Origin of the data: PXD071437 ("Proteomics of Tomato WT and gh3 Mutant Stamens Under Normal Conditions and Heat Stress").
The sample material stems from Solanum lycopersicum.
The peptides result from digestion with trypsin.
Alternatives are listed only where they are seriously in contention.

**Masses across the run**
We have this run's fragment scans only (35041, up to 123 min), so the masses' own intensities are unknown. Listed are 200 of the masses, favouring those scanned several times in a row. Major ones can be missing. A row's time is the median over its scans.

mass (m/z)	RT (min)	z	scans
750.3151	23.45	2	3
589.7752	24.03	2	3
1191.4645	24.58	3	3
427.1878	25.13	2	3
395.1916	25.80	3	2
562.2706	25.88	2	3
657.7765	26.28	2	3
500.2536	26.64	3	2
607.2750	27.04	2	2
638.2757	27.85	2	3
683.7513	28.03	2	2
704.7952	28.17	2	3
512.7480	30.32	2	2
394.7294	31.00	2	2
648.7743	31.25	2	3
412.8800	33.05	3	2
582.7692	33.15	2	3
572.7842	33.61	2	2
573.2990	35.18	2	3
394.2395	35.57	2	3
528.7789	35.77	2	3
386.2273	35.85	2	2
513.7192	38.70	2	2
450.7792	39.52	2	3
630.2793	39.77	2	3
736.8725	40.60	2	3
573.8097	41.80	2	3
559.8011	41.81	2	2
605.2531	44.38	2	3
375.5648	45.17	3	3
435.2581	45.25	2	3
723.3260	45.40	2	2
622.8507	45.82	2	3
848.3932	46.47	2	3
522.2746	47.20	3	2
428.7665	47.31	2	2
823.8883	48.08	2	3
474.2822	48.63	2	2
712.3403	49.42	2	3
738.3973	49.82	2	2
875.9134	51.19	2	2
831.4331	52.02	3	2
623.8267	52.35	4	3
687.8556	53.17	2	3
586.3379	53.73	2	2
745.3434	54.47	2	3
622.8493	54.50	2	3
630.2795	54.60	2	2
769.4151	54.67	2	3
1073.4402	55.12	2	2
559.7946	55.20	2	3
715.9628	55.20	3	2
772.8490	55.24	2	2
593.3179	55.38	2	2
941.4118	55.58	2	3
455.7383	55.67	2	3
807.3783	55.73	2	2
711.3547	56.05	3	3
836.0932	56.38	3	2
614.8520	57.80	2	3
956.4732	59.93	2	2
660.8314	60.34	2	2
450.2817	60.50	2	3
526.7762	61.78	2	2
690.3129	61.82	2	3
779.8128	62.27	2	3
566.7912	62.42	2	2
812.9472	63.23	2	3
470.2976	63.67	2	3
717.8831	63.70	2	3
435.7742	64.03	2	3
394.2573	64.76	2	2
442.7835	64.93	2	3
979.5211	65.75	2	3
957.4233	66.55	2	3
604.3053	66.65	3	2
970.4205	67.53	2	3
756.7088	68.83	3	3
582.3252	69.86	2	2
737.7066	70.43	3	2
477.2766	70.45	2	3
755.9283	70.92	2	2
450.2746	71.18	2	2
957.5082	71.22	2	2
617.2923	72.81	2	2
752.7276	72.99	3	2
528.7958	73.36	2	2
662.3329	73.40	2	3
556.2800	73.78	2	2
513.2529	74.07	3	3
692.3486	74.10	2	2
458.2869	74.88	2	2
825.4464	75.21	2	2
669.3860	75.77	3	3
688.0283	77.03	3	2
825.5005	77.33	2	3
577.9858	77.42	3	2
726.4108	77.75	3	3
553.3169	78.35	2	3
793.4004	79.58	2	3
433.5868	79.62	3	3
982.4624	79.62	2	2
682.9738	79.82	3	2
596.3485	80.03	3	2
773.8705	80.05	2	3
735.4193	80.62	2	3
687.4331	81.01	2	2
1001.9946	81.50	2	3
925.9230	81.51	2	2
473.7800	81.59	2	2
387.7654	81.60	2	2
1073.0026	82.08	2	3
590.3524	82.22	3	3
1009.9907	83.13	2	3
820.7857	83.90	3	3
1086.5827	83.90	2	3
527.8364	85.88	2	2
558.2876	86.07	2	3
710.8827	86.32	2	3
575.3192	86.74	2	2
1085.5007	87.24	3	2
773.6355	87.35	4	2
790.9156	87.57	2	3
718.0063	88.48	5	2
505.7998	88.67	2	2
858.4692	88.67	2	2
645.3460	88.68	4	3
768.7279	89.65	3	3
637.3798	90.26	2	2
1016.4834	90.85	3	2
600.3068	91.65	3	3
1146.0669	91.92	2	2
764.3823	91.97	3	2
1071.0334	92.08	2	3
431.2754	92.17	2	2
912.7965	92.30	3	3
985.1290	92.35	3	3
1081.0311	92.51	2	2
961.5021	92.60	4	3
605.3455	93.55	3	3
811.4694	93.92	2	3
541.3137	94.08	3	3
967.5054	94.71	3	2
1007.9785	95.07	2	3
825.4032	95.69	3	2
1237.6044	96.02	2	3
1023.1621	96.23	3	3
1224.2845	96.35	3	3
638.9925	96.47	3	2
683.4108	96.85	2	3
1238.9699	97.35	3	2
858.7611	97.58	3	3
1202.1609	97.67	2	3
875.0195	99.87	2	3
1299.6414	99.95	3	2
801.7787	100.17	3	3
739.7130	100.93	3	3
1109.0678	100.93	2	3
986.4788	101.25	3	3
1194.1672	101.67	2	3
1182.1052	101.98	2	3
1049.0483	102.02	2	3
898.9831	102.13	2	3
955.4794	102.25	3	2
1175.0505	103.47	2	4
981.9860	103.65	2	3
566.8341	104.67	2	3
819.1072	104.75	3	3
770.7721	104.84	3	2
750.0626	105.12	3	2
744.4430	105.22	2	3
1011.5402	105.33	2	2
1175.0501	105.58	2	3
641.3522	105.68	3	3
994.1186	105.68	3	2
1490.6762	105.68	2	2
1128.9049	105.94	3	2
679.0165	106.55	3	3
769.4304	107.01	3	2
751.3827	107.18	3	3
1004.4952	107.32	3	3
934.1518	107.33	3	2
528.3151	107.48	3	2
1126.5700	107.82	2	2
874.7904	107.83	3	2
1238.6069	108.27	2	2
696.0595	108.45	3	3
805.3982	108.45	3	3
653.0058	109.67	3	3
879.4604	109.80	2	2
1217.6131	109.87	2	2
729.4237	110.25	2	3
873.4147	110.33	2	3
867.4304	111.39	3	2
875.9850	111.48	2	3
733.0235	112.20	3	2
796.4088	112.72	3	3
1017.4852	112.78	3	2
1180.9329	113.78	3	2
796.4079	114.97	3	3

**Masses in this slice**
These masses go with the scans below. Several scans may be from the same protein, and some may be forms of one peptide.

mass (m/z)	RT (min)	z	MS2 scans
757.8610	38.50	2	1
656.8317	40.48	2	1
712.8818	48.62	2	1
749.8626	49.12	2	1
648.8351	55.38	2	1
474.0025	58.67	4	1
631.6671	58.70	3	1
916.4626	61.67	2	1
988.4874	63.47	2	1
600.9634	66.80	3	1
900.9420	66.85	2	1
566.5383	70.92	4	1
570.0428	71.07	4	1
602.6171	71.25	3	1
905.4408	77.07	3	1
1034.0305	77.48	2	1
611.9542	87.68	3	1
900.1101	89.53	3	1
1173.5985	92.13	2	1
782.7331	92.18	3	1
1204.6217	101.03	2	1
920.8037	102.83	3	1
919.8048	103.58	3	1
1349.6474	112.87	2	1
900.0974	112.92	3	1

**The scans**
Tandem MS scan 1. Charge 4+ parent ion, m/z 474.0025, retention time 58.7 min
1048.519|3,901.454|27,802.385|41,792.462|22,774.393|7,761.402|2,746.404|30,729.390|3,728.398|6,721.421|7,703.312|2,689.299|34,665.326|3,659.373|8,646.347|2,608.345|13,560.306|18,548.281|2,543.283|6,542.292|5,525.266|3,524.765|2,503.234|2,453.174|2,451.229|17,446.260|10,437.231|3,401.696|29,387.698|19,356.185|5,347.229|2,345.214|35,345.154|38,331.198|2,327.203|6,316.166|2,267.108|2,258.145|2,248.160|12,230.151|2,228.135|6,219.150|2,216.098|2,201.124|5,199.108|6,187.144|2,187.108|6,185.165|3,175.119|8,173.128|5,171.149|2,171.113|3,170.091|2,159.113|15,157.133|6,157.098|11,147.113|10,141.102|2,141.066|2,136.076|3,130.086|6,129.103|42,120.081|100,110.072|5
Identified fragments: 147.113 = y1; 248.160 = y2; 345.214 = y3; 446.260 = y4; 560.306 = y5; 659.373 = y6; 746.404 = y7; 503.234 = b4; 689.299 = b6; 345.154 = b6 2+; 802.385 = b7; 401.696 = b7 2+; 901.454 = b8; 451.229 = b8 2+; 1048.519 = b9; 524.765 = b9 2+; 129.103 = y1-H2O; 130.086 = y1-NH3; 230.151 = y2-H2O; 327.203 = y3-H2O; 542.292 = y5-H2O; 543.283 = y5-NH3; 728.398 = y7-H2O; 356.185 = b3-H2O; 774.393 = a7; 159.113 = int VS-CO; 171.113 = int TP-CO; 187.108 = int VS; 199.108 = int TP; 216.098 = int NT; 267.108 = int HE; 453.174 = int HEAD; 110.072 = imm(H); 120.081 = imm(F)
Putative IDs:
1. HVHEADIVFVSVNTPTK, 99%
From: UDP-glucose 6-dehydrogenase (LOC101263958, A0A3Q7F9B8)

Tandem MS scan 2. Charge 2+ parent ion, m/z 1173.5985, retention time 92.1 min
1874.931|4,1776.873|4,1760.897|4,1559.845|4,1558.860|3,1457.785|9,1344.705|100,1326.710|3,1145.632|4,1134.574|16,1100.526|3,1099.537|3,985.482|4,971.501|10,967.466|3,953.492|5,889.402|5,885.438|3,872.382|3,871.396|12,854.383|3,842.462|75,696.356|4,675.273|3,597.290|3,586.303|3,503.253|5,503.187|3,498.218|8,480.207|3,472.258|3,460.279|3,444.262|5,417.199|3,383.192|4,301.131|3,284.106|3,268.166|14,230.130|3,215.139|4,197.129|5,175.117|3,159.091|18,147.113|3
Identified fragments: 147.113 = y1; 460.279 = y4; 842.462 = y8; 971.501 = y9; 1134.574 = y10; 1344.705 = y12; 1457.785 = y13; 1558.860 = y14; 1760.897 = y16; 1874.931 = y17; 215.139 = b2; 472.258 = b4; 586.303 = b5; 889.402 = b8; 1099.537 = b10; 953.492 = y9-H2O; 1326.710 = y12-H2O; 197.129 = b2-H2O; 268.166 = b3-H2O; 871.396 = b8-H2O; 872.382 = b8-NH3; 985.482 = b9-NH3; 444.262 = a4; 301.131 = int WN; 383.192 = int PGLD; 417.199 = int SDTL; 498.218 = int PGLDD; 503.187 = int WNSD; 503.253 = int PIYE; 597.290 = int PGLDDV; 159.091 = imm(W)
Putative IDs:
1. ITAWNSDTLPIYEPGLDDVVK, 99%
From: UDP-glucose 6-dehydrogenase (LOC101263958, A0A3Q7F9B8)

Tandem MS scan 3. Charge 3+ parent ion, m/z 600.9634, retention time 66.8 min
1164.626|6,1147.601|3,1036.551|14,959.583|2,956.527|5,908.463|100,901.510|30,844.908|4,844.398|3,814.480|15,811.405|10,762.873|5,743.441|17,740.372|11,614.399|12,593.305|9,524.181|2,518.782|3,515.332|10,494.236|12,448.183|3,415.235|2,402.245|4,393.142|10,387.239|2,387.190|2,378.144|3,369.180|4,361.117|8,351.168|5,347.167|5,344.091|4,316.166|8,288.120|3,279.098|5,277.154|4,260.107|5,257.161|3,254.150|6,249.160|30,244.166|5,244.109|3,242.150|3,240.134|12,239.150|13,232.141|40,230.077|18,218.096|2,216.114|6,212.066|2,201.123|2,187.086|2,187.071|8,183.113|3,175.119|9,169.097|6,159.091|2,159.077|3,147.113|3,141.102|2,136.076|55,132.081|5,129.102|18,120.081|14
Identified fragments: 175.119 = y1; 232.141 = y2; 347.167 = y3; 494.236 = y4; 593.305 = y5; 740.372 = y6; 811.405 = y7; 908.463 = y8; 1036.551 = y9; 518.782 = y9 2+; 1164.626 = y10; 762.873 = y13 2+; 844.398 = y14 2+; 277.154 = b2; 249.160 = a2; 141.102 = int PA-CO; 169.097 = int PA; 230.077 = int DN; 257.161 = int QK; 260.107 = int MQ; 279.098 = int YD; 316.166 = int PAF; 361.117 = int DNM; 393.142 = int YDN; 415.235 = int PAFV; 524.181 = int YDNM; 120.081 = imm(F); 136.076 = imm(Y)
Putative IDs:
1. IYDNMQKPAFVFDGR, 99%
From: UDP-glucose 6-dehydrogenase (LOC101263958, A0A3Q7F9B8)
Apparently also in the isolation window: EGISAEVINLR [z=2] - 187.071 = b2; 387.190 = b4; 402.245 = y3; 515.332 = y4; 614.399 = y5; 743.441 = y6; 814.480 = y7; 901.510 = y8

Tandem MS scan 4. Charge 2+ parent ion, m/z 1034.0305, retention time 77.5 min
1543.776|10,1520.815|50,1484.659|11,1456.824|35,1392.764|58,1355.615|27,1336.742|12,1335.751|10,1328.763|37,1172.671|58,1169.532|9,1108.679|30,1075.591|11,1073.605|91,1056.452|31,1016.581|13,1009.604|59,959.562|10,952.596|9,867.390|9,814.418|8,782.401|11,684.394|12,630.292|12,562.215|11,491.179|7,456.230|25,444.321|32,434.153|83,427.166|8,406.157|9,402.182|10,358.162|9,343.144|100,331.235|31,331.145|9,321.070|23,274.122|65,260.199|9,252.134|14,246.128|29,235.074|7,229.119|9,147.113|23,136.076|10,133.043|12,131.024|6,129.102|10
Identified fragments: 147.113 = y1; 260.199 = y2; 331.235 = y3; 444.321 = y4; 959.562 = y9; 1016.581 = y10; 1073.605 = y11; 1172.671 = y12; 1335.751 = y13; 1392.764 = y14; 1520.815 = y16; 274.122 = b2; 434.153 = b3; 129.102 = y1-H2O; 1009.604 = y11-CH4SO; 1108.679 = y12-CH4SO; 1328.763 = y14-CH4SO; 1456.824 = y16-CH4SO; 246.128 = a2; 406.157 = a3; 321.070 = int C(cam)C(cam); 331.145 = int C(cam)IG; 402.182 = int C(cam)IGA; 491.179 = int C(cam)C(cam)IG; 133.043 = imm(C(cam)); 136.076 = imm(Y)
Putative IDs:
1. IC(cam)C(cam)IGAGYVGGPTM(ox)AVIALK, 99%
From: UDP-glucose 6-dehydrogenase (LOC101263958, A0A3Q7F9B8)

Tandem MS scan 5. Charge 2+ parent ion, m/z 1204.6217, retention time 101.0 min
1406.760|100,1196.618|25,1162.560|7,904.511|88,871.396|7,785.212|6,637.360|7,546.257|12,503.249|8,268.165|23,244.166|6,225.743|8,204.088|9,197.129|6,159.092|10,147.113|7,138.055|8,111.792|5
Identified fragments: 147.113 = y1; 637.360 = y5; 904.511 = y8; 1196.618 = y10; 1406.760 = y12; 197.129 = b2-H2O; 268.165 = b3-H2O; 871.396 = b8-H2O; 503.249 = int PIYE; 546.257 = int PGLYD; 159.092 = imm(W)
Putative IDs:
1. ITAWNSDTLPIYEPGLYDIVK, 90%
From: a variant or close relative of UDP-glucose 6-dehydrogenase (LOC101263958, A0A3Q7F9B8)

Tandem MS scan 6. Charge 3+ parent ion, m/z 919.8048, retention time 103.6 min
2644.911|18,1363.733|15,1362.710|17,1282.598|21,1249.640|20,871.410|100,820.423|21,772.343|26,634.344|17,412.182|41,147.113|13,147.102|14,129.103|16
Identified fragments: 147.113 = y1; 634.344 = y6; 820.423 = y7; 1249.640 = y11; 1362.710 = y12; 772.343 = b6; 871.410 = b7; 1282.598 = b11; 129.103 = y1-H2O; 412.182 = int PEAN
Putative IDs:
1. DVYAHWVPEANIITTNLWSAELSK, 90%
From: UDP-glucose 6-dehydrogenase (LOC101263958, A0A3Q7F9B8)

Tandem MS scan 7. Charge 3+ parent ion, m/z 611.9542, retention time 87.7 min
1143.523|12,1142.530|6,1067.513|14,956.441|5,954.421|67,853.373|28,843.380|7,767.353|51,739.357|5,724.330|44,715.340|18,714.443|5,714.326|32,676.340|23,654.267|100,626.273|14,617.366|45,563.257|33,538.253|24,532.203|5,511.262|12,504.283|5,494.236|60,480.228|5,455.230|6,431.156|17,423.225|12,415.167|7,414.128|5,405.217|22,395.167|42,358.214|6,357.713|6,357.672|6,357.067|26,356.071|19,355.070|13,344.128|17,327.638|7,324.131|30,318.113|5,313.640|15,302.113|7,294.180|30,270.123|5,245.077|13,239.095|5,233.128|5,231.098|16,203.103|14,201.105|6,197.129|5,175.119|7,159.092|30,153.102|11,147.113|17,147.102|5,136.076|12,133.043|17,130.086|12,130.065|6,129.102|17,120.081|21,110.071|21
Identified fragments: 147.113 = y1; 294.180 = y2; 423.225 = y3; 538.253 = y4; 724.330 = y5; 853.373 = y6; 954.421 = y7; 1067.513 = y8; 324.131 = b3; 395.167 = b4; 494.236 = b5; 654.267 = b6; 327.638 = b6 2+; 767.353 = b7; 129.102 = y1-H2O; 130.086 = y1-NH3; 405.217 = y3-H2O; 626.273 = a6; 739.357 = a7; 203.103 = int TE-CO; 231.098 = int TE; 245.077 = int DE; 302.113 = int WD; 431.156 = int EWD; 532.203 = int TEWD; 110.071 = imm(H); 120.081 = imm(F); 133.043 = imm(C(cam)); 159.092 = imm(W)
Putative IDs:
1. DAHAVC(cam)ILTEWDEFK, 98%
From: UDP-glucose 6-dehydrogenase (LOC101263958, A0A3Q7F9B8)

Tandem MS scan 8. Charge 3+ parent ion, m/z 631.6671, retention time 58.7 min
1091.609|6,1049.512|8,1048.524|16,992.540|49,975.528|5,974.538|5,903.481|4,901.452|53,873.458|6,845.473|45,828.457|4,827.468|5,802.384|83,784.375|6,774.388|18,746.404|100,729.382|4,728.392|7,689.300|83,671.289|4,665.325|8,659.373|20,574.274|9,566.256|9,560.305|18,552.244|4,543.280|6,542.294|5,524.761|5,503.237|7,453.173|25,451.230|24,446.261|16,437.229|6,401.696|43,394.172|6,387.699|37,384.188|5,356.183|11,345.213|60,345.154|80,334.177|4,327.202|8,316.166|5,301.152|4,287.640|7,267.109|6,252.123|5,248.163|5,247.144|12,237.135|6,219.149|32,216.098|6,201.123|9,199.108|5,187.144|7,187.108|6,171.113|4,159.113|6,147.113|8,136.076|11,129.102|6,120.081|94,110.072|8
The same neutral mass as scan 1, in a different charge state and at about the same time. Recurring here: that scan's b9 2+, y1, y2, y3, y4, y5, y6 and y7.
Identified fragments: 147.113 = y1; 248.163 = y2; 345.213 = y3; 446.261 = y4; 560.305 = y5; 659.373 = y6; 746.404 = y7; 845.473 = y8; 992.540 = y9; 1091.609 = y10; 237.135 = b2; 503.237 = b4; 252.123 = b4 2+; 574.274 = b5; 287.640 = b5 2+; 689.300 = b6; 345.154 = b6 2+; 802.384 = b7; 401.696 = b7 2+; 901.452 = b8; 451.230 = b8 2+; 1048.524 = b9; 524.761 = b9 2+; 129.102 = y1-H2O; 327.202 = y3-H2O; 542.294 = y5-H2O; 543.280 = y5-NH3; 728.392 = y7-H2O; 729.382 = y7-NH3; 827.468 = y8-H2O; 974.538 = y9-H2O; 356.183 = b3-H2O; 671.289 = b6-H2O; 784.375 = b7-H2O; 774.388 = a7; 873.458 = a8; 159.113 = int VS-CO; 171.113 = int TP-CO; 187.108 = int VS; 199.108 = int TP; 216.098 = int NT; 219.149 = int VF-CO; 247.144 = int VF; 267.109 = int HE; 301.152 = int SVN; 316.166 = int FVS-H2O; 334.177 = int FVS; 453.173 = int HEAD; 110.072 = imm(H); 120.081 = imm(F)
Putative IDs:
1. HVHEADIVFVSVNTPTK, 99%
From: UDP-glucose 6-dehydrogenase (LOC101263958, A0A3Q7F9B8)

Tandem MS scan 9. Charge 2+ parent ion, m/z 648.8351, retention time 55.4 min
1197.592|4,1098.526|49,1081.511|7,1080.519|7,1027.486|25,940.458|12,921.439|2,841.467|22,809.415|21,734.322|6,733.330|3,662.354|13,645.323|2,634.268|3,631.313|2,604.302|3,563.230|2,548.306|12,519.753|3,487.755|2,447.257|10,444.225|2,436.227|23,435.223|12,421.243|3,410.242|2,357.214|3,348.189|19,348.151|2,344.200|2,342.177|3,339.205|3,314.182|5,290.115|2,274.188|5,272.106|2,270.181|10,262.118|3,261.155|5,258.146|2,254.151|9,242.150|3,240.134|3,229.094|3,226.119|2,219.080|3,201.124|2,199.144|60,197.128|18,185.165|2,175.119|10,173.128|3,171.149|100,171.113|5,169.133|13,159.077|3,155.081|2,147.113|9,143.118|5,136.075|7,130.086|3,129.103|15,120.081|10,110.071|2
Identified fragments: 147.113 = y1; 261.155 = y2; 348.189 = y3; 447.257 = y4; 548.306 = y5; 662.354 = y6; 809.415 = y7; 940.458 = y8; 1027.486 = y9; 1098.526 = y10; 1197.592 = y11; 199.144 = b2; 270.181 = b3; 357.214 = b4; 129.103 = y1-H2O; 130.086 = y1-NH3; 645.323 = y6-NH3; 1080.519 = y10-H2O; 1081.511 = y10-NH3; 339.205 = b4-H2O; 171.149 = a2; 143.118 = int VA-CO; 159.077 = int AS; 171.113 = int VA; 173.128 = int TV-CO; 201.124 = int TV; 219.080 = int SM; 240.134 = int VAS-H2O; 258.146 = int VAS; 262.118 = int FN; 272.106 = int ASM-H2O; 290.115 = int ASM; 120.081 = imm(F)
Putative IDs:
1. VVASMFNTVSNK, 99%
From: UDP-glucose 6-dehydrogenase (LOC101263958, A0A3Q7F9B8)

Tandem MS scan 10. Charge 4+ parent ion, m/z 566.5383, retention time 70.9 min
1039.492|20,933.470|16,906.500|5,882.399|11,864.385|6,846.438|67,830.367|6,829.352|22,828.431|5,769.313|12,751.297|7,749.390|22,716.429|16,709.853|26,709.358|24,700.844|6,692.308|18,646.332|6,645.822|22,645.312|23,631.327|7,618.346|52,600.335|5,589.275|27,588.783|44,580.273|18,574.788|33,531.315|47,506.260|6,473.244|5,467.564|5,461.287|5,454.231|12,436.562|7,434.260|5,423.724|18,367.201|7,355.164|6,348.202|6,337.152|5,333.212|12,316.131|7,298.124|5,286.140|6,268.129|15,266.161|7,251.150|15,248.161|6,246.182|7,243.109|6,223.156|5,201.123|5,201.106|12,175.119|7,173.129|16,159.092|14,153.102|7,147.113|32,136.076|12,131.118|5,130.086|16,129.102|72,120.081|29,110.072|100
Identified fragments: 147.113 = y1; 246.182 = y2; 333.212 = y3; 434.260 = y4; 531.315 = y5; 266.161 = y5 2+; 618.346 = y6; 749.390 = y7; 846.438 = y8; 423.724 = y8 2+; 692.308 = b5; 829.352 = b6; 1039.492 = b8; 588.783 = b9 2+; 645.312 = b10 2+; 709.358 = b11 2+; 473.244 = b11 3+; 129.102 = y1-H2O; 130.086 = y1-NH3; 600.335 = y6-H2O; 828.431 = y8-H2O; 580.273 = b9-NH3 2+; 700.844 = b11-NH3 2+; 223.156 = int LH-CO; 251.150 = int LH; 268.129 = int SPT-H2O; 286.140 = int SPT; 298.124 = int PMS-H2O; 316.131 = int PMS; 348.202 = int HPL; 461.287 = int PLHL; 110.072 = imm(H); 120.081 = imm(F); 159.092 = imm(W)
Putative IDs:
1. KFDWDHPLHLQPMSPTSVK, 99%
From: UDP-glucose 6-dehydrogenase (LOC101263958, A0A3Q7F9B8)

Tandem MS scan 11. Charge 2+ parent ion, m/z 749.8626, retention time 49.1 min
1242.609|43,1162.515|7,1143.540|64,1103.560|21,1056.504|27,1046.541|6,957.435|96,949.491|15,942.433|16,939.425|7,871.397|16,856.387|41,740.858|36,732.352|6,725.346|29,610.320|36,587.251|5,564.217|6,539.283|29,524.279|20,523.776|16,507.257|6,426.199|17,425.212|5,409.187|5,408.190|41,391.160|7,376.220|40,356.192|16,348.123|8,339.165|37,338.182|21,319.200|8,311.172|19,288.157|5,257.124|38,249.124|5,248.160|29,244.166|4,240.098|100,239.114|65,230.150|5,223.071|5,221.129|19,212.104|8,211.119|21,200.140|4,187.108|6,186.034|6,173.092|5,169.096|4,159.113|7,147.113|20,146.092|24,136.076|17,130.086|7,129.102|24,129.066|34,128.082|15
Identified fragments: 147.113 = y1; 248.160 = y2; 319.200 = y3; 376.220 = y4; 539.283 = y5; 610.320 = y6; 725.346 = y7; 856.387 = y8; 957.435 = y9; 1056.504 = y10; 1143.540 = y11; 1242.609 = y12; 257.124 = b2; 356.192 = b3; 129.102 = y1-H2O; 130.086 = y1-NH3; 230.150 = y2-H2O; 939.425 = y9-H2O; 239.114 = b2-H2O; 240.098 = b2-NH3; 338.182 = b3-H2O; 339.165 = b3-NH3; 425.212 = b4-H2O; 426.199 = b4-NH3; 524.279 = b5-H2O; 871.397 = b8-H2O; 942.433 = b9-H2O; 1162.515 = b11-H2O; 740.858 = prec-H2O 2+; 129.066 = int GA; 159.113 = int VS-CO; 169.096 = int VS-H2O; 173.092 = int AT; 187.108 = int VS; 288.157 = int SVT; 348.123 = int TMD; 136.076 = imm(Y)
Putative IDs:
1. QQVSVTMDAYGATK, 99%
From: UDP-glucose 6-dehydrogenase (LOC101263958, A0A3Q7F9B8)

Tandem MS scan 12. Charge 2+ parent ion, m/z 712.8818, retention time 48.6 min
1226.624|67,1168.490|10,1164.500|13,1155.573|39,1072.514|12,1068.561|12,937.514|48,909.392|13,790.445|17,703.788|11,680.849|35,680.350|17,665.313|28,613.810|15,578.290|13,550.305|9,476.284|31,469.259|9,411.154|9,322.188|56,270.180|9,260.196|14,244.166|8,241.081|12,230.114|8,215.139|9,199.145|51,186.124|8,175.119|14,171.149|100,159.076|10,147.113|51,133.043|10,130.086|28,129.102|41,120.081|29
Compared with scan 9, the neutral mass is about 128.09 Da heavier. The peaks in common include scan 9's b2, b3 and y1. Shifted by that mass: that scan's y3 to 476.284 (y4 here), y6 to 790.445 (y7 here), y7 to 937.514 (y8 here), y8 to 1068.561 (y9 here), y9 to 1155.573 (y10 here).
Identified fragments: 147.113 = y1; 476.284 = y4; 790.445 = y7; 937.514 = y8; 469.259 = y8 2+; 1068.561 = y9; 1155.573 = y10; 578.290 = y10 2+; 1226.624 = y11; 613.810 = y11 2+; 199.145 = b2; 270.180 = b3; 129.102 = y1-H2O; 130.086 = y1-NH3; 171.149 = a2; 159.076 = int AS; 120.081 = imm(F)
Putative IDs:
1. VVASMFNTVSNKK, 99%
From: UDP-glucose 6-dehydrogenase (LOC101263958, A0A3Q7F9B8)

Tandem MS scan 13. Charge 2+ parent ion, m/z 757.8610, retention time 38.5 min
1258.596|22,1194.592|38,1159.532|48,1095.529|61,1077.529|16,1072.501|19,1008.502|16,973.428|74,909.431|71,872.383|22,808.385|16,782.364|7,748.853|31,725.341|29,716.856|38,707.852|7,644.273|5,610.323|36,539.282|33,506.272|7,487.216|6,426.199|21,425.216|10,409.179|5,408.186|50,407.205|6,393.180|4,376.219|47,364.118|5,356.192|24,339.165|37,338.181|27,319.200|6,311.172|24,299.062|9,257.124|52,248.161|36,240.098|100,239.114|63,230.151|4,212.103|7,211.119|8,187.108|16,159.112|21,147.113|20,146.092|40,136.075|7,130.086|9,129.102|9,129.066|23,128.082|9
Against scan 11, this peptide measures about 16.00 Da heavier. Recurring here: that scan's b3, y1, y2, y3, y4, y5, y6 and y7. Shifted by that mass: scan 11's y8 to 872.383, y9 to 973.428, y10 to 1072.501, y11 to 1159.532, y12 to 1258.596.
Identified fragments: 147.113 = y1; 248.161 = y2; 319.200 = y3; 376.219 = y4; 539.282 = y5; 610.323 = y6; 725.341 = y7; 872.383 = y8; 973.428 = y9; 487.216 = y9 2+; 1072.501 = y10; 1159.532 = y11; 1258.596 = y12; 257.124 = b2; 356.192 = b3; 129.102 = y1-H2O; 130.086 = y1-NH3; 230.151 = y2-H2O; 808.385 = y8-CH4SO; 909.431 = y9-CH4SO; 1008.502 = y10-CH4SO; 1095.529 = y11-CH4SO; 239.114 = b2-H2O; 240.098 = b2-NH3; 338.181 = b3-H2O; 339.165 = b3-NH3; 425.216 = b4-H2O; 426.199 = b4-NH3; 748.853 = prec-H2O 2+; 129.066 = int GA; 159.112 = int VS-CO; 187.108 = int VS; 364.118 = int TM(ox)D; 136.075 = imm(Y)
Putative IDs:
1. QQVSVTM(ox)DAYGATK, 99%
From: UDP-glucose 6-dehydrogenase (LOC101263958, A0A3Q7F9B8)

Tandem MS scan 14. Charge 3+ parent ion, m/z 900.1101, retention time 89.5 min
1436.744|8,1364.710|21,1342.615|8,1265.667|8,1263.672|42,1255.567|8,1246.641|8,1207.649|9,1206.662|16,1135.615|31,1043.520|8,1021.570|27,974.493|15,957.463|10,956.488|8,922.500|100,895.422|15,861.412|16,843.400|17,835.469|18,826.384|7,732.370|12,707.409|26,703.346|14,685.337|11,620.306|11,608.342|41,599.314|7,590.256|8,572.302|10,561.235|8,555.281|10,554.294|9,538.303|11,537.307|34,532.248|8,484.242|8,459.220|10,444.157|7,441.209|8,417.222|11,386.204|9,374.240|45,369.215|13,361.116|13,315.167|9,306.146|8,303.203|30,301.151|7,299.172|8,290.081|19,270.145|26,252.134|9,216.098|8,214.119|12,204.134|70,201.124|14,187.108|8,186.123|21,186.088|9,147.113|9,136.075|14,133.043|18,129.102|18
Identified fragments: 147.113 = y1; 204.134 = y2; 303.203 = y3; 374.240 = y4; 537.307 = y5; 608.342 = y6; 707.409 = y7; 835.469 = y8; 922.500 = y9; 1021.570 = y10; 1135.615 = y11; 1206.662 = y12; 1263.672 = y13; 1364.710 = y14; 201.124 = b2; 572.302 = b6; 703.346 = b7; 861.412 = b9; 974.493 = b10; 129.102 = y1-H2O; 186.123 = y2-H2O; 187.108 = y2-NH3; 1246.641 = y13-NH3; 270.145 = b3-H2O; 369.215 = b4-H2O; 484.242 = b5-NH3; 554.294 = b6-H2O; 555.281 = b6-NH3; 685.337 = b7-H2O; 843.400 = b9-H2O; 956.488 = b10-H2O; 957.463 = b10-NH3; 186.088 = int NA; 214.119 = int VN; 216.098 = int SQ; 290.081 = int C(cam)E; 299.172 = int QVA; 301.151 = int SVN; 306.146 = int AYA; 315.167 = int VSQ; 361.116 = int C(cam)EA; 386.204 = int SQVA; 133.043 = imm(C(cam)); 136.075 = imm(Y)
Putative IDs:
1. ISSVNAMSALC(cam)EATGANVSQVAYAVGK, 99%
From: UDP-glucose 6-dehydrogenase (LOC101263958, A0A3Q7F9B8)

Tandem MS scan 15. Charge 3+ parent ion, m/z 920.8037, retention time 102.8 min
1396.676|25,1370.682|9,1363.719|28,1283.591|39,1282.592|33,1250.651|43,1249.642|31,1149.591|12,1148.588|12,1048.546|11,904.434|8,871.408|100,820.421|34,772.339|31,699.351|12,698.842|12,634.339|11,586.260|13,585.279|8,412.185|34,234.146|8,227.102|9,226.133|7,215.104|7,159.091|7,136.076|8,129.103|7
Identified fragments: 234.146 = y2; 634.339 = y6; 820.421 = y7; 1148.588 = y10; 1249.642 = y11; 215.104 = b2; 586.260 = b5; 772.339 = b6; 871.408 = b7; 1282.592 = b11; 129.103 = y1-H2O; 904.434 = b16-NH3 2+; 227.102 = int PE; 412.185 = int PEAN; 136.076 = imm(Y); 159.091 = imm(W); 1149.591 = y10 iso1; 1250.651 = y11 iso1; 1283.591 = b11 iso1
Putative IDs:
1. DVYAHWVPEANIITTNLWSAELSK picked at isotope +3, 90%
From: UDP-glucose 6-dehydrogenase (LOC101263958, A0A3Q7F9B8)

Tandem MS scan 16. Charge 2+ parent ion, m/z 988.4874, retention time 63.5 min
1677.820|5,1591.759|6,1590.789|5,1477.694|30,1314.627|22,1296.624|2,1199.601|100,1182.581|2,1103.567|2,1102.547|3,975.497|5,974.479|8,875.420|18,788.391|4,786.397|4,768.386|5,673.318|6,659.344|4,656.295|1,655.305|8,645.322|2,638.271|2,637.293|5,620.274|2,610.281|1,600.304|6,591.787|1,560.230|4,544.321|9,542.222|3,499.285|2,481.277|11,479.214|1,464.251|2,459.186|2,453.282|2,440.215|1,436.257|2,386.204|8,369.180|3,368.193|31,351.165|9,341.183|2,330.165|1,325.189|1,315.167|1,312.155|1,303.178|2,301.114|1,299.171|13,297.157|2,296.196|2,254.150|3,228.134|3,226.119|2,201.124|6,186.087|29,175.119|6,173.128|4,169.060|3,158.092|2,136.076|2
Identified fragments: 175.119 = y1; 303.178 = y2; 544.321 = y4; 659.344 = y5; 788.391 = y6; 875.420 = y7; 974.479 = y8; 1102.547 = y9; 1199.601 = y10; 600.304 = y10 2+; 1314.627 = y11; 1477.694 = y12; 1590.789 = y13; 1677.820 = y14; 186.087 = b2; 299.171 = b3; 386.204 = b4; 499.285 = b5; 1182.581 = y10-NH3; 591.787 = y10-NH3 2+; 1296.624 = y11-H2O; 169.060 = b2-NH3; 368.193 = b4-H2O; 369.180 = b4-NH3; 481.277 = b5-H2O; 645.322 = b6-NH3; 158.092 = a2; 173.128 = int LS-CO; 201.124 = int LS; 226.119 = int PQ; 228.134 = int NL; 297.157 = int NLS-H2O; 315.167 = int NLS; 325.189 = int PQV; 440.215 = int DPQV; 479.214 = int SIYD; 136.076 = imm(Y)
Putative IDs:
1. ANLSIYDPQVSEDQIQR, 99%
From: a variant or close relative of UDP-glucose 6-dehydrogenase (LOC101263958, A0A3Q7F9B8)

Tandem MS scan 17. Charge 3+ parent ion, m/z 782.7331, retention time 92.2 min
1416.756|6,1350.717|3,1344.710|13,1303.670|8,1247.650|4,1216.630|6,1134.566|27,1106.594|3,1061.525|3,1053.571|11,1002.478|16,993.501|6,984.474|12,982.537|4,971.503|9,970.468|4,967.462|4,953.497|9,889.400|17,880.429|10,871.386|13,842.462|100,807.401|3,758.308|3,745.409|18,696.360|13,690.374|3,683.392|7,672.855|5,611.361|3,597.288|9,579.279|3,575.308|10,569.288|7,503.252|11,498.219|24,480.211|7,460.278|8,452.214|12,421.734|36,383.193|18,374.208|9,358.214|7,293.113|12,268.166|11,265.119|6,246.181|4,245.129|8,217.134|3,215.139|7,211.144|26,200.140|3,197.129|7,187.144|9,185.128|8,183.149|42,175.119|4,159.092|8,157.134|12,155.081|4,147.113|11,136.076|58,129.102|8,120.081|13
The same neutral mass as scan 2, in a different charge state and at about the same time. Shared peaks include that scan's b2, b8, y1, y4, y8, y9, y10 and y12.
Identified fragments: 147.113 = y1; 246.181 = y2; 460.278 = y4; 575.308 = y5; 745.409 = y7; 842.462 = y8; 421.734 = y8 2+; 971.503 = y9; 1134.566 = y10; 1247.650 = y11; 1344.710 = y12; 672.855 = y12 2+; 215.139 = b2; 889.400 = b8; 129.102 = y1-H2O; 953.497 = y9-H2O; 197.129 = b2-H2O; 268.166 = b3-H2O; 871.386 = b8-H2O; 984.474 = b9-H2O; 187.144 = a2; 155.081 = int PG; 183.149 = int LP-CO; 211.144 = int LP; 265.119 = int YE-CO; 293.113 = int YE; 374.208 = int PIY; 383.193 = int PGLD; 498.219 = int PGLDD; 503.252 = int PIYE; 597.288 = int PGLDDV; 136.076 = imm(Y); 159.092 = imm(W)
Putative IDs:
1. ITAWNSDTLPIYEPGLDDVVK, 99%
From: UDP-glucose 6-dehydrogenase (LOC101263958, A0A3Q7F9B8)

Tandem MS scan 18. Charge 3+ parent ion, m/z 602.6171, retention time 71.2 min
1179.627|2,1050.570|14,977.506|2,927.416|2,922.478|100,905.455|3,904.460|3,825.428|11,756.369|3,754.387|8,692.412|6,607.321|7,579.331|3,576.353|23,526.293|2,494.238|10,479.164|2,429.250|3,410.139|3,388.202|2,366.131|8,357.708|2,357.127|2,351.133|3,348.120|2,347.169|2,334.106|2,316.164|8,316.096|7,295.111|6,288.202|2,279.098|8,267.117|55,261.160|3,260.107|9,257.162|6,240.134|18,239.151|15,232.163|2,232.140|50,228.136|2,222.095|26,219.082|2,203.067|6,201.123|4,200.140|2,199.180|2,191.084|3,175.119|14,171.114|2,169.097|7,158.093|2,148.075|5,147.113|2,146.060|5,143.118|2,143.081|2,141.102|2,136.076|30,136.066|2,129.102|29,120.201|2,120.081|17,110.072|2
Identified fragments: 175.119 = y1; 232.140 = y2; 347.169 = y3; 494.238 = y4; 607.321 = y5; 754.387 = y6; 825.428 = y7; 922.478 = y8; 1050.570 = y9; 756.369 = y13 2+; 295.111 = b2; 410.139 = b3; 158.093 = y1-NH3; 904.460 = y8-H2O; 905.455 = y8-NH3; 479.164 = b4-H2O; 267.117 = a2; 141.102 = int PA-CO; 169.097 = int PA; 191.084 = int SM-CO; 203.067 = int DS; 219.082 = int SM; 257.162 = int QK; 260.107 = int MQ; 261.160 = int FI; 279.098 = int YD; 316.096 = int DSM-H2O; 316.164 = int PAF; 334.106 = int DSM; 348.120 = int YDS-H2O; 366.131 = int YDS; 388.202 = int MQK; 429.250 = int PAFI; 120.081 = imm(F); 136.076 = imm(Y)
Putative IDs:
1. MYDSMQKPAFIFDGR, 99%
From: a variant or close relative of UDP-glucose 6-dehydrogenase (LOC101263958, A0A3Q7F9B8)

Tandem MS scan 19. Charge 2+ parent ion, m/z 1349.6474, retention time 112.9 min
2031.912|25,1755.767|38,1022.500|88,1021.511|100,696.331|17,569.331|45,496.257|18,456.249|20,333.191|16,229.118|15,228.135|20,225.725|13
Identified fragments: 333.191 = y2; 496.257 = y3; 696.331 = y5; 1021.511 = y8; 229.118 = b2; 456.249 = b4; 569.331 = b5; 228.135 = int LN
Putative IDs:
1. DILNLVYIC(cam)EC(cam)NGLPEVAEYWK, 90%
From: UDP-glucose 6-dehydrogenase (LOC101263958, A0A3Q7F9B8)

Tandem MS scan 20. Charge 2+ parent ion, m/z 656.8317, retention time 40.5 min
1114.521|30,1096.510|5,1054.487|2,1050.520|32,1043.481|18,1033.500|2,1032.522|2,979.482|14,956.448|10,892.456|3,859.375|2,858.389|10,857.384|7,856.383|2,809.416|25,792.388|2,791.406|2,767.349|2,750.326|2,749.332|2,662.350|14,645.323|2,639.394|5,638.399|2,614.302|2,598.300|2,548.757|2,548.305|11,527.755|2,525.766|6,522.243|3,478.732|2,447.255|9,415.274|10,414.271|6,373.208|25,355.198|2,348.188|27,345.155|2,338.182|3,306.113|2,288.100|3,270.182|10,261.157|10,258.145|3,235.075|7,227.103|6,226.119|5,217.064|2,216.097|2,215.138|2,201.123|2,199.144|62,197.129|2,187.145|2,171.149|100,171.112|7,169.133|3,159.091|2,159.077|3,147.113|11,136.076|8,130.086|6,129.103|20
Against scan 9, the neutral mass is about 15.99 Da heavier. Recurring here: that scan's b3, y1, y2, y3, y4, y5, y6 and y7. Shifted by that mass: scan 9's y8 to 956.448, y9 to 1043.481, y10 to 1114.521.
Identified fragments: 147.113 = y1; 261.157 = y2; 348.188 = y3; 447.255 = y4; 548.305 = y5; 662.350 = y6; 809.416 = y7; 956.448 = y8; 478.732 = y8 2+; 1043.481 = y9; 522.243 = y9 2+; 1114.521 = y10; 199.144 = b2; 270.182 = b3; 129.103 = y1-H2O; 130.086 = y1-NH3; 645.323 = y6-NH3; 791.406 = y7-H2O; 792.388 = y7-NH3; 892.456 = y8-CH4SO; 979.482 = y9-CH4SO; 1050.520 = y10-CH4SO; 1096.510 = y10-H2O; 548.757 = y10-H2O 2+; 598.300 = y11-H2O 2+; 171.149 = a2; 159.077 = int AS; 171.112 = int VA; 201.123 = int TV; 216.097 = int NT; 217.064 = int SM(ox)-H2O; 235.075 = int SM(ox); 258.145 = int VAS; 288.100 = int ASM(ox)-H2O; 306.113 = int ASM(ox)
Putative IDs:
1. VVASM(ox)FNTVSNK, 99%
From: UDP-glucose 6-dehydrogenase (LOC101263958, A0A3Q7F9B8)

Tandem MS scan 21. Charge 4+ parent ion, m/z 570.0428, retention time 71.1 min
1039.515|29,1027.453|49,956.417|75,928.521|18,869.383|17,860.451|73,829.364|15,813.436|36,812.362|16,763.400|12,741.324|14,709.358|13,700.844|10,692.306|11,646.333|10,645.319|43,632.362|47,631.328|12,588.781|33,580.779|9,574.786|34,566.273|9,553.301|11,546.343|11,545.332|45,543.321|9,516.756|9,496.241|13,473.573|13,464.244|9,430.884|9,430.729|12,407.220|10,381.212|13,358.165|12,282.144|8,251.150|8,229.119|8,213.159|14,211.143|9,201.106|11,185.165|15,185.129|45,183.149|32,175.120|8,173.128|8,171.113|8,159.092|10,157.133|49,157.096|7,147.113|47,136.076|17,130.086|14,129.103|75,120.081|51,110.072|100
Identified fragments: 147.113 = y1; 545.332 = y5; 632.362 = y6; 763.400 = y7; 860.451 = y8; 430.729 = y8 2+; 692.306 = b5; 829.364 = b6; 1039.515 = b8; 588.781 = b9 2+; 645.319 = b10 2+; 709.358 = b11 2+; 129.103 = y1-H2O; 130.086 = y1-NH3; 700.844 = b11-NH3 2+; 183.149 = int PL-CO; 211.143 = int PL; 251.150 = int LH; 110.072 = imm(H); 120.081 = imm(F); 159.092 = imm(W)
Putative IDs:
1. KFDWDHPLHLQPMSPTTVK, 99%
From: a variant or close relative of UDP-glucose 6-dehydrogenase (LOC101263958, A0A3Q7F9B8)

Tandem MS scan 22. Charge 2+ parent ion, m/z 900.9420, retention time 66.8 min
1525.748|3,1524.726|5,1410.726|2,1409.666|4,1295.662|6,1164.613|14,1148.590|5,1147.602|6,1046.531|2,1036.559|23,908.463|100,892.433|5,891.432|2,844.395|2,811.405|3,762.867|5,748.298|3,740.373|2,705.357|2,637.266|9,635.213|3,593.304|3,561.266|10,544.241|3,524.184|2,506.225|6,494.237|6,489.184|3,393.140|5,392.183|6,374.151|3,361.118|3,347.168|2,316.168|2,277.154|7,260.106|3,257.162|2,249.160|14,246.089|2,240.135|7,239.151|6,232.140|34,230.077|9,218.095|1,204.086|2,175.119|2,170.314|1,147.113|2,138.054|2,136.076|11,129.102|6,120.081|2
Same neutral mass as scan 3, in a different charge state and at about the same time. Shared peaks include scan 3's y5, y6, y7, y8, y9, y10, y13 2+ and y14 2+.
Identified fragments: 175.119 = y1; 232.140 = y2; 347.168 = y3; 494.237 = y4; 593.304 = y5; 740.373 = y6; 811.405 = y7; 908.463 = y8; 1036.559 = y9; 1164.613 = y10; 1295.662 = y11; 705.357 = y12 2+; 1524.726 = y13; 762.867 = y13 2+; 844.395 = y14 2+; 277.154 = b2; 392.183 = b3; 506.225 = b4; 637.266 = b5; 891.432 = y8-NH3; 748.298 = b6-NH3; 249.160 = a2; 892.433 = prec-NH3 2+; 218.095 = int NM-CO; 230.077 = int DN; 246.089 = int NM; 257.162 = int QK; 260.106 = int MQ; 316.168 = int PAF; 361.118 = int DNM; 374.151 = int NMQ; 393.140 = int YDN; 524.184 = int YDNM; 120.081 = imm(F); 136.076 = imm(Y)
Putative IDs:
1. IYDNMQKPAFVFDGR, 99%
From: UDP-glucose 6-dehydrogenase (LOC101263958, A0A3Q7F9B8)

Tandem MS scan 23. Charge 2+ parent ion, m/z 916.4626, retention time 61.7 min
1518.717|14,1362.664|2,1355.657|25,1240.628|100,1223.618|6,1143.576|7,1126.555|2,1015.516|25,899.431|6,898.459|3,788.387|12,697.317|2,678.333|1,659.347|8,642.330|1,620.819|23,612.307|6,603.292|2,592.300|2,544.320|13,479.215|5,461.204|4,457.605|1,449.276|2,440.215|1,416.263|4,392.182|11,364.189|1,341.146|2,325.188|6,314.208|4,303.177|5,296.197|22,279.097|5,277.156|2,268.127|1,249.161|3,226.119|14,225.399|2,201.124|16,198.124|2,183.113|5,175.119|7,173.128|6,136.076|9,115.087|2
Identified fragments: 175.119 = y1; 303.177 = y2; 416.263 = y3; 544.320 = y4; 659.347 = y5; 788.387 = y6; 1015.516 = y8; 1143.576 = y9; 1240.628 = y10; 620.819 = y10 2+; 1355.657 = y11; 678.333 = y11 2+; 1518.717 = y12; 201.124 = b2; 314.208 = b3; 592.300 = b5; 899.431 = y7-NH3; 1126.555 = y9-NH3; 612.307 = y10-NH3 2+; 183.113 = b2-H2O; 296.197 = b3-H2O; 173.128 = a2; 198.124 = int PQ-CO; 226.119 = int PQ; 249.161 = int IY-CO; 277.156 = int IY; 279.097 = int YD; 325.188 = int PQV; 341.146 = int DPQ; 364.189 = int SIY; 392.182 = int IYD; 440.215 = int DPQV; 479.215 = int SIYD; 697.317 = int PQVQED; 136.076 = imm(Y)
Putative IDs:
1. LSIYDPQVQEDQIQR, 99%
From: UDP-glucose 6-dehydrogenase (LOC101263958, A0A3Q7F9B8)

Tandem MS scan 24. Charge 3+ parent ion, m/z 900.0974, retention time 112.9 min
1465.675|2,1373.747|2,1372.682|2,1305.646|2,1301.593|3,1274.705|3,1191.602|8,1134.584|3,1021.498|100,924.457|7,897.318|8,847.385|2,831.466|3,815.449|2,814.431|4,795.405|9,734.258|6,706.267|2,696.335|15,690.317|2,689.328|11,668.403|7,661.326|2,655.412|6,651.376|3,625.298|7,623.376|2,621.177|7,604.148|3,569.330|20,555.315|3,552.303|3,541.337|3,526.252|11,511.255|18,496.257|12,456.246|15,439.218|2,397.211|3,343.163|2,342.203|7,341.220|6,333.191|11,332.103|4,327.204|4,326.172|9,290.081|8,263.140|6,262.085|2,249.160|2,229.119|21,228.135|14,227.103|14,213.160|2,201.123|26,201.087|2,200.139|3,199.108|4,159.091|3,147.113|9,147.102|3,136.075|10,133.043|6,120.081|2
The same neutral mass as scan 19, at another charge and at about the same time. The peaks in common include that scan's b2, b4, b5, y2, y3, y5 and y8.
Identified fragments: 147.113 = y1; 333.191 = y2; 496.257 = y3; 625.298 = y4; 696.335 = y5; 795.405 = y6; 924.457 = y7; 1021.498 = y8; 511.255 = y8 2+; 1134.584 = y9; 1191.602 = y10; 1305.646 = y11; 1465.675 = y12; 229.119 = b2; 342.203 = b3; 456.246 = b4; 569.330 = b5; 668.403 = b6; 831.466 = b7; 439.218 = b4-NH3; 552.303 = b5-NH3; 651.376 = b6-NH3; 814.431 = b7-NH3; 201.123 = a2; 541.337 = a5; 199.108 = int PE-CO; 200.139 = int LN-CO; 201.087 = int AE; 213.160 = int LV; 227.103 = int PE; 228.135 = int LN; 262.085 = int C(cam)E-CO; 263.140 = int VY; 290.081 = int C(cam)E; 326.172 = int PEV; 327.204 = int NLV; 332.103 = int C(cam)NG; 341.220 = int ILN; 397.211 = int GLPE; 526.252 = int PEVAE; 133.043 = imm(C(cam)); 136.075 = imm(Y); 159.091 = imm(W)
Putative IDs:
1. DILNLVYIC(cam)EC(cam)NGLPEVAEYWK, 99%
From: UDP-glucose 6-dehydrogenase (LOC101263958, A0A3Q7F9B8)

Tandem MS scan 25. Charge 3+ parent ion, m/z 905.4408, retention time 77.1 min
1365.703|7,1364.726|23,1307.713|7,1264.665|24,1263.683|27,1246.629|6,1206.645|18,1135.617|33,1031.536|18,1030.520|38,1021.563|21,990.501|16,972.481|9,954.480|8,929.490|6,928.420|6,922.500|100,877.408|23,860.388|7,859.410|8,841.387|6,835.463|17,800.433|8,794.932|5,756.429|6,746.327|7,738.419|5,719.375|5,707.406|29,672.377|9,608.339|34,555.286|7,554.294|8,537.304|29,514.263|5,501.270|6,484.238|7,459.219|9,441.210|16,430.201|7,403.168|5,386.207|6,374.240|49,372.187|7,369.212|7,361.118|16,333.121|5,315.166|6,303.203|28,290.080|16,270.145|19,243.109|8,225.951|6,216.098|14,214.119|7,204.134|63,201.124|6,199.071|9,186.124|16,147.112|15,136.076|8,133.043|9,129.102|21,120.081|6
Against scan 14, the neutral mass is about 15.99 Da heavier. Recurring here: scan 14's y7, y8, y9, y10, y11, y12, y13 and y14. Shifted by that mass: scan 14's b9 to 877.408, b10 to 990.501.
Identified fragments: 147.112 = y1; 204.134 = y2; 303.203 = y3; 374.240 = y4; 537.304 = y5; 608.339 = y6; 707.406 = y7; 835.463 = y8; 922.500 = y9; 1021.563 = y10; 1135.617 = y11; 1206.645 = y12; 1263.683 = y13; 1364.726 = y14; 201.124 = b2; 501.270 = b5; 877.408 = b9; 990.501 = b10; 129.102 = y1-H2O; 186.124 = y2-H2O; 1246.629 = y13-NH3; 270.145 = b3-H2O; 369.212 = b4-H2O; 484.238 = b5-NH3; 554.294 = b6-H2O; 555.286 = b6-NH3; 859.410 = b9-H2O; 860.388 = b9-NH3; 972.481 = b10-H2O; 214.119 = int VN; 216.098 = int SQ; 243.109 = int GAN; 290.080 = int C(cam)E; 315.166 = int VSQ; 333.121 = int NAM(ox); 361.118 = int C(cam)EA; 372.187 = int SVNA; 386.207 = int SQVA; 403.168 = int LC(cam)E; 133.043 = imm(C(cam)); 136.076 = imm(Y)
Putative IDs:
1. ISSVNAM(ox)SALC(cam)EATGANVSQVAYAVGK, 99%
From: UDP-glucose 6-dehydrogenase (LOC101263958, A0A3Q7F9B8)

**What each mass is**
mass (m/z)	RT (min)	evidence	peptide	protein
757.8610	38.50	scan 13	QQVSVTM(ox)DAYGATK	UDP-glucose 6-dehydrogenase (A0A3Q7F9B8)
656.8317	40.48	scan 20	VVASM(ox)FNTVSNK	UDP-glucose 6-dehydrogenase (A0A3Q7F9B8)
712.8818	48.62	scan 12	VVASMFNTVSNKK	UDP-glucose 6-dehydrogenase (A0A3Q7F9B8)
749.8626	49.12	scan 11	QQVSVTMDAYGATK	UDP-glucose 6-dehydrogenase (A0A3Q7F9B8)
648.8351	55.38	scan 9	VVASMFNTVSNK	UDP-glucose 6-dehydrogenase (A0A3Q7F9B8)
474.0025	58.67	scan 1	HVHEADIVFVSVNTPTK	UDP-glucose 6-dehydrogenase (A0A3Q7F9B8)
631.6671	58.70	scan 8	HVHEADIVFVSVNTPTK	UDP-glucose 6-dehydrogenase (A0A3Q7F9B8)
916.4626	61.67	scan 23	LSIYDPQVQEDQIQR	UDP-glucose 6-dehydrogenase (A0A3Q7F9B8)
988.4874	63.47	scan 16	ANLSIYDPQVSEDQIQR	a variant or close relative of UDP-glucose 6-dehydrogenase (A0A3Q7F9B8)
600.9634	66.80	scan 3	IYDNMQKPAFVFDGR	UDP-glucose 6-dehydrogenase (A0A3Q7F9B8)
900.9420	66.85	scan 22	IYDNMQKPAFVFDGR	UDP-glucose 6-dehydrogenase (A0A3Q7F9B8)
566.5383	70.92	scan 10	KFDWDHPLHLQPMSPTSVK	UDP-glucose 6-dehydrogenase (A0A3Q7F9B8)
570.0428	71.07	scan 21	KFDWDHPLHLQPMSPTTVK	a variant or close relative of UDP-glucose 6-dehydrogenase (A0A3Q7F9B8)
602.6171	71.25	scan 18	MYDSMQKPAFIFDGR	a variant or close relative of UDP-glucose 6-dehydrogenase (A0A3Q7F9B8)
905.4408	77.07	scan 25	ISSVNAM(ox)SALC(cam)EATGANVSQVAYAVGK	UDP-glucose 6-dehydrogenase (A0A3Q7F9B8)
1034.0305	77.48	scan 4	IC(cam)C(cam)IGAGYVGGPTM(ox)AVIALK	UDP-glucose 6-dehydrogenase (A0A3Q7F9B8)
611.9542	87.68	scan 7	DAHAVC(cam)ILTEWDEFK	UDP-glucose 6-dehydrogenase (A0A3Q7F9B8)
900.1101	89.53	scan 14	ISSVNAMSALC(cam)EATGANVSQVAYAVGK	UDP-glucose 6-dehydrogenase (A0A3Q7F9B8)
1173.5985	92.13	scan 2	ITAWNSDTLPIYEPGLDDVVK	UDP-glucose 6-dehydrogenase (A0A3Q7F9B8)
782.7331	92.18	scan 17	ITAWNSDTLPIYEPGLDDVVK	UDP-glucose 6-dehydrogenase (A0A3Q7F9B8)
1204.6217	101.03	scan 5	ITAWNSDTLPIYEPGLYDIVK	a variant or close relative of UDP-glucose 6-dehydrogenase (A0A3Q7F9B8)
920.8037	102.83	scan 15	DVYAHWVPEANIITTNLWSAELSK picked at isotope +3	UDP-glucose 6-dehydrogenase (A0A3Q7F9B8)
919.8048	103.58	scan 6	DVYAHWVPEANIITTNLWSAELSK	UDP-glucose 6-dehydrogenase (A0A3Q7F9B8)
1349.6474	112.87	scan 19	DILNLVYIC(cam)EC(cam)NGLPEVAEYWK	UDP-glucose 6-dehydrogenase (A0A3Q7F9B8)
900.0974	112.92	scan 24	DILNLVYIC(cam)EC(cam)NGLPEVAEYWK	UDP-glucose 6-dehydrogenase (A0A3Q7F9B8)

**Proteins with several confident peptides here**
- Scans 1, 2, 3, 4, 5, 6, 7, 8, 9, 10, 11, 12, 13, 14, 15, 16, 17, 18, 19, 20, 21, 22, 23, 24 and 25: 17 peptides of UDP-glucose 6-dehydrogenase (LOC101263958, A0A3Q7F9B8) or of its close relatives.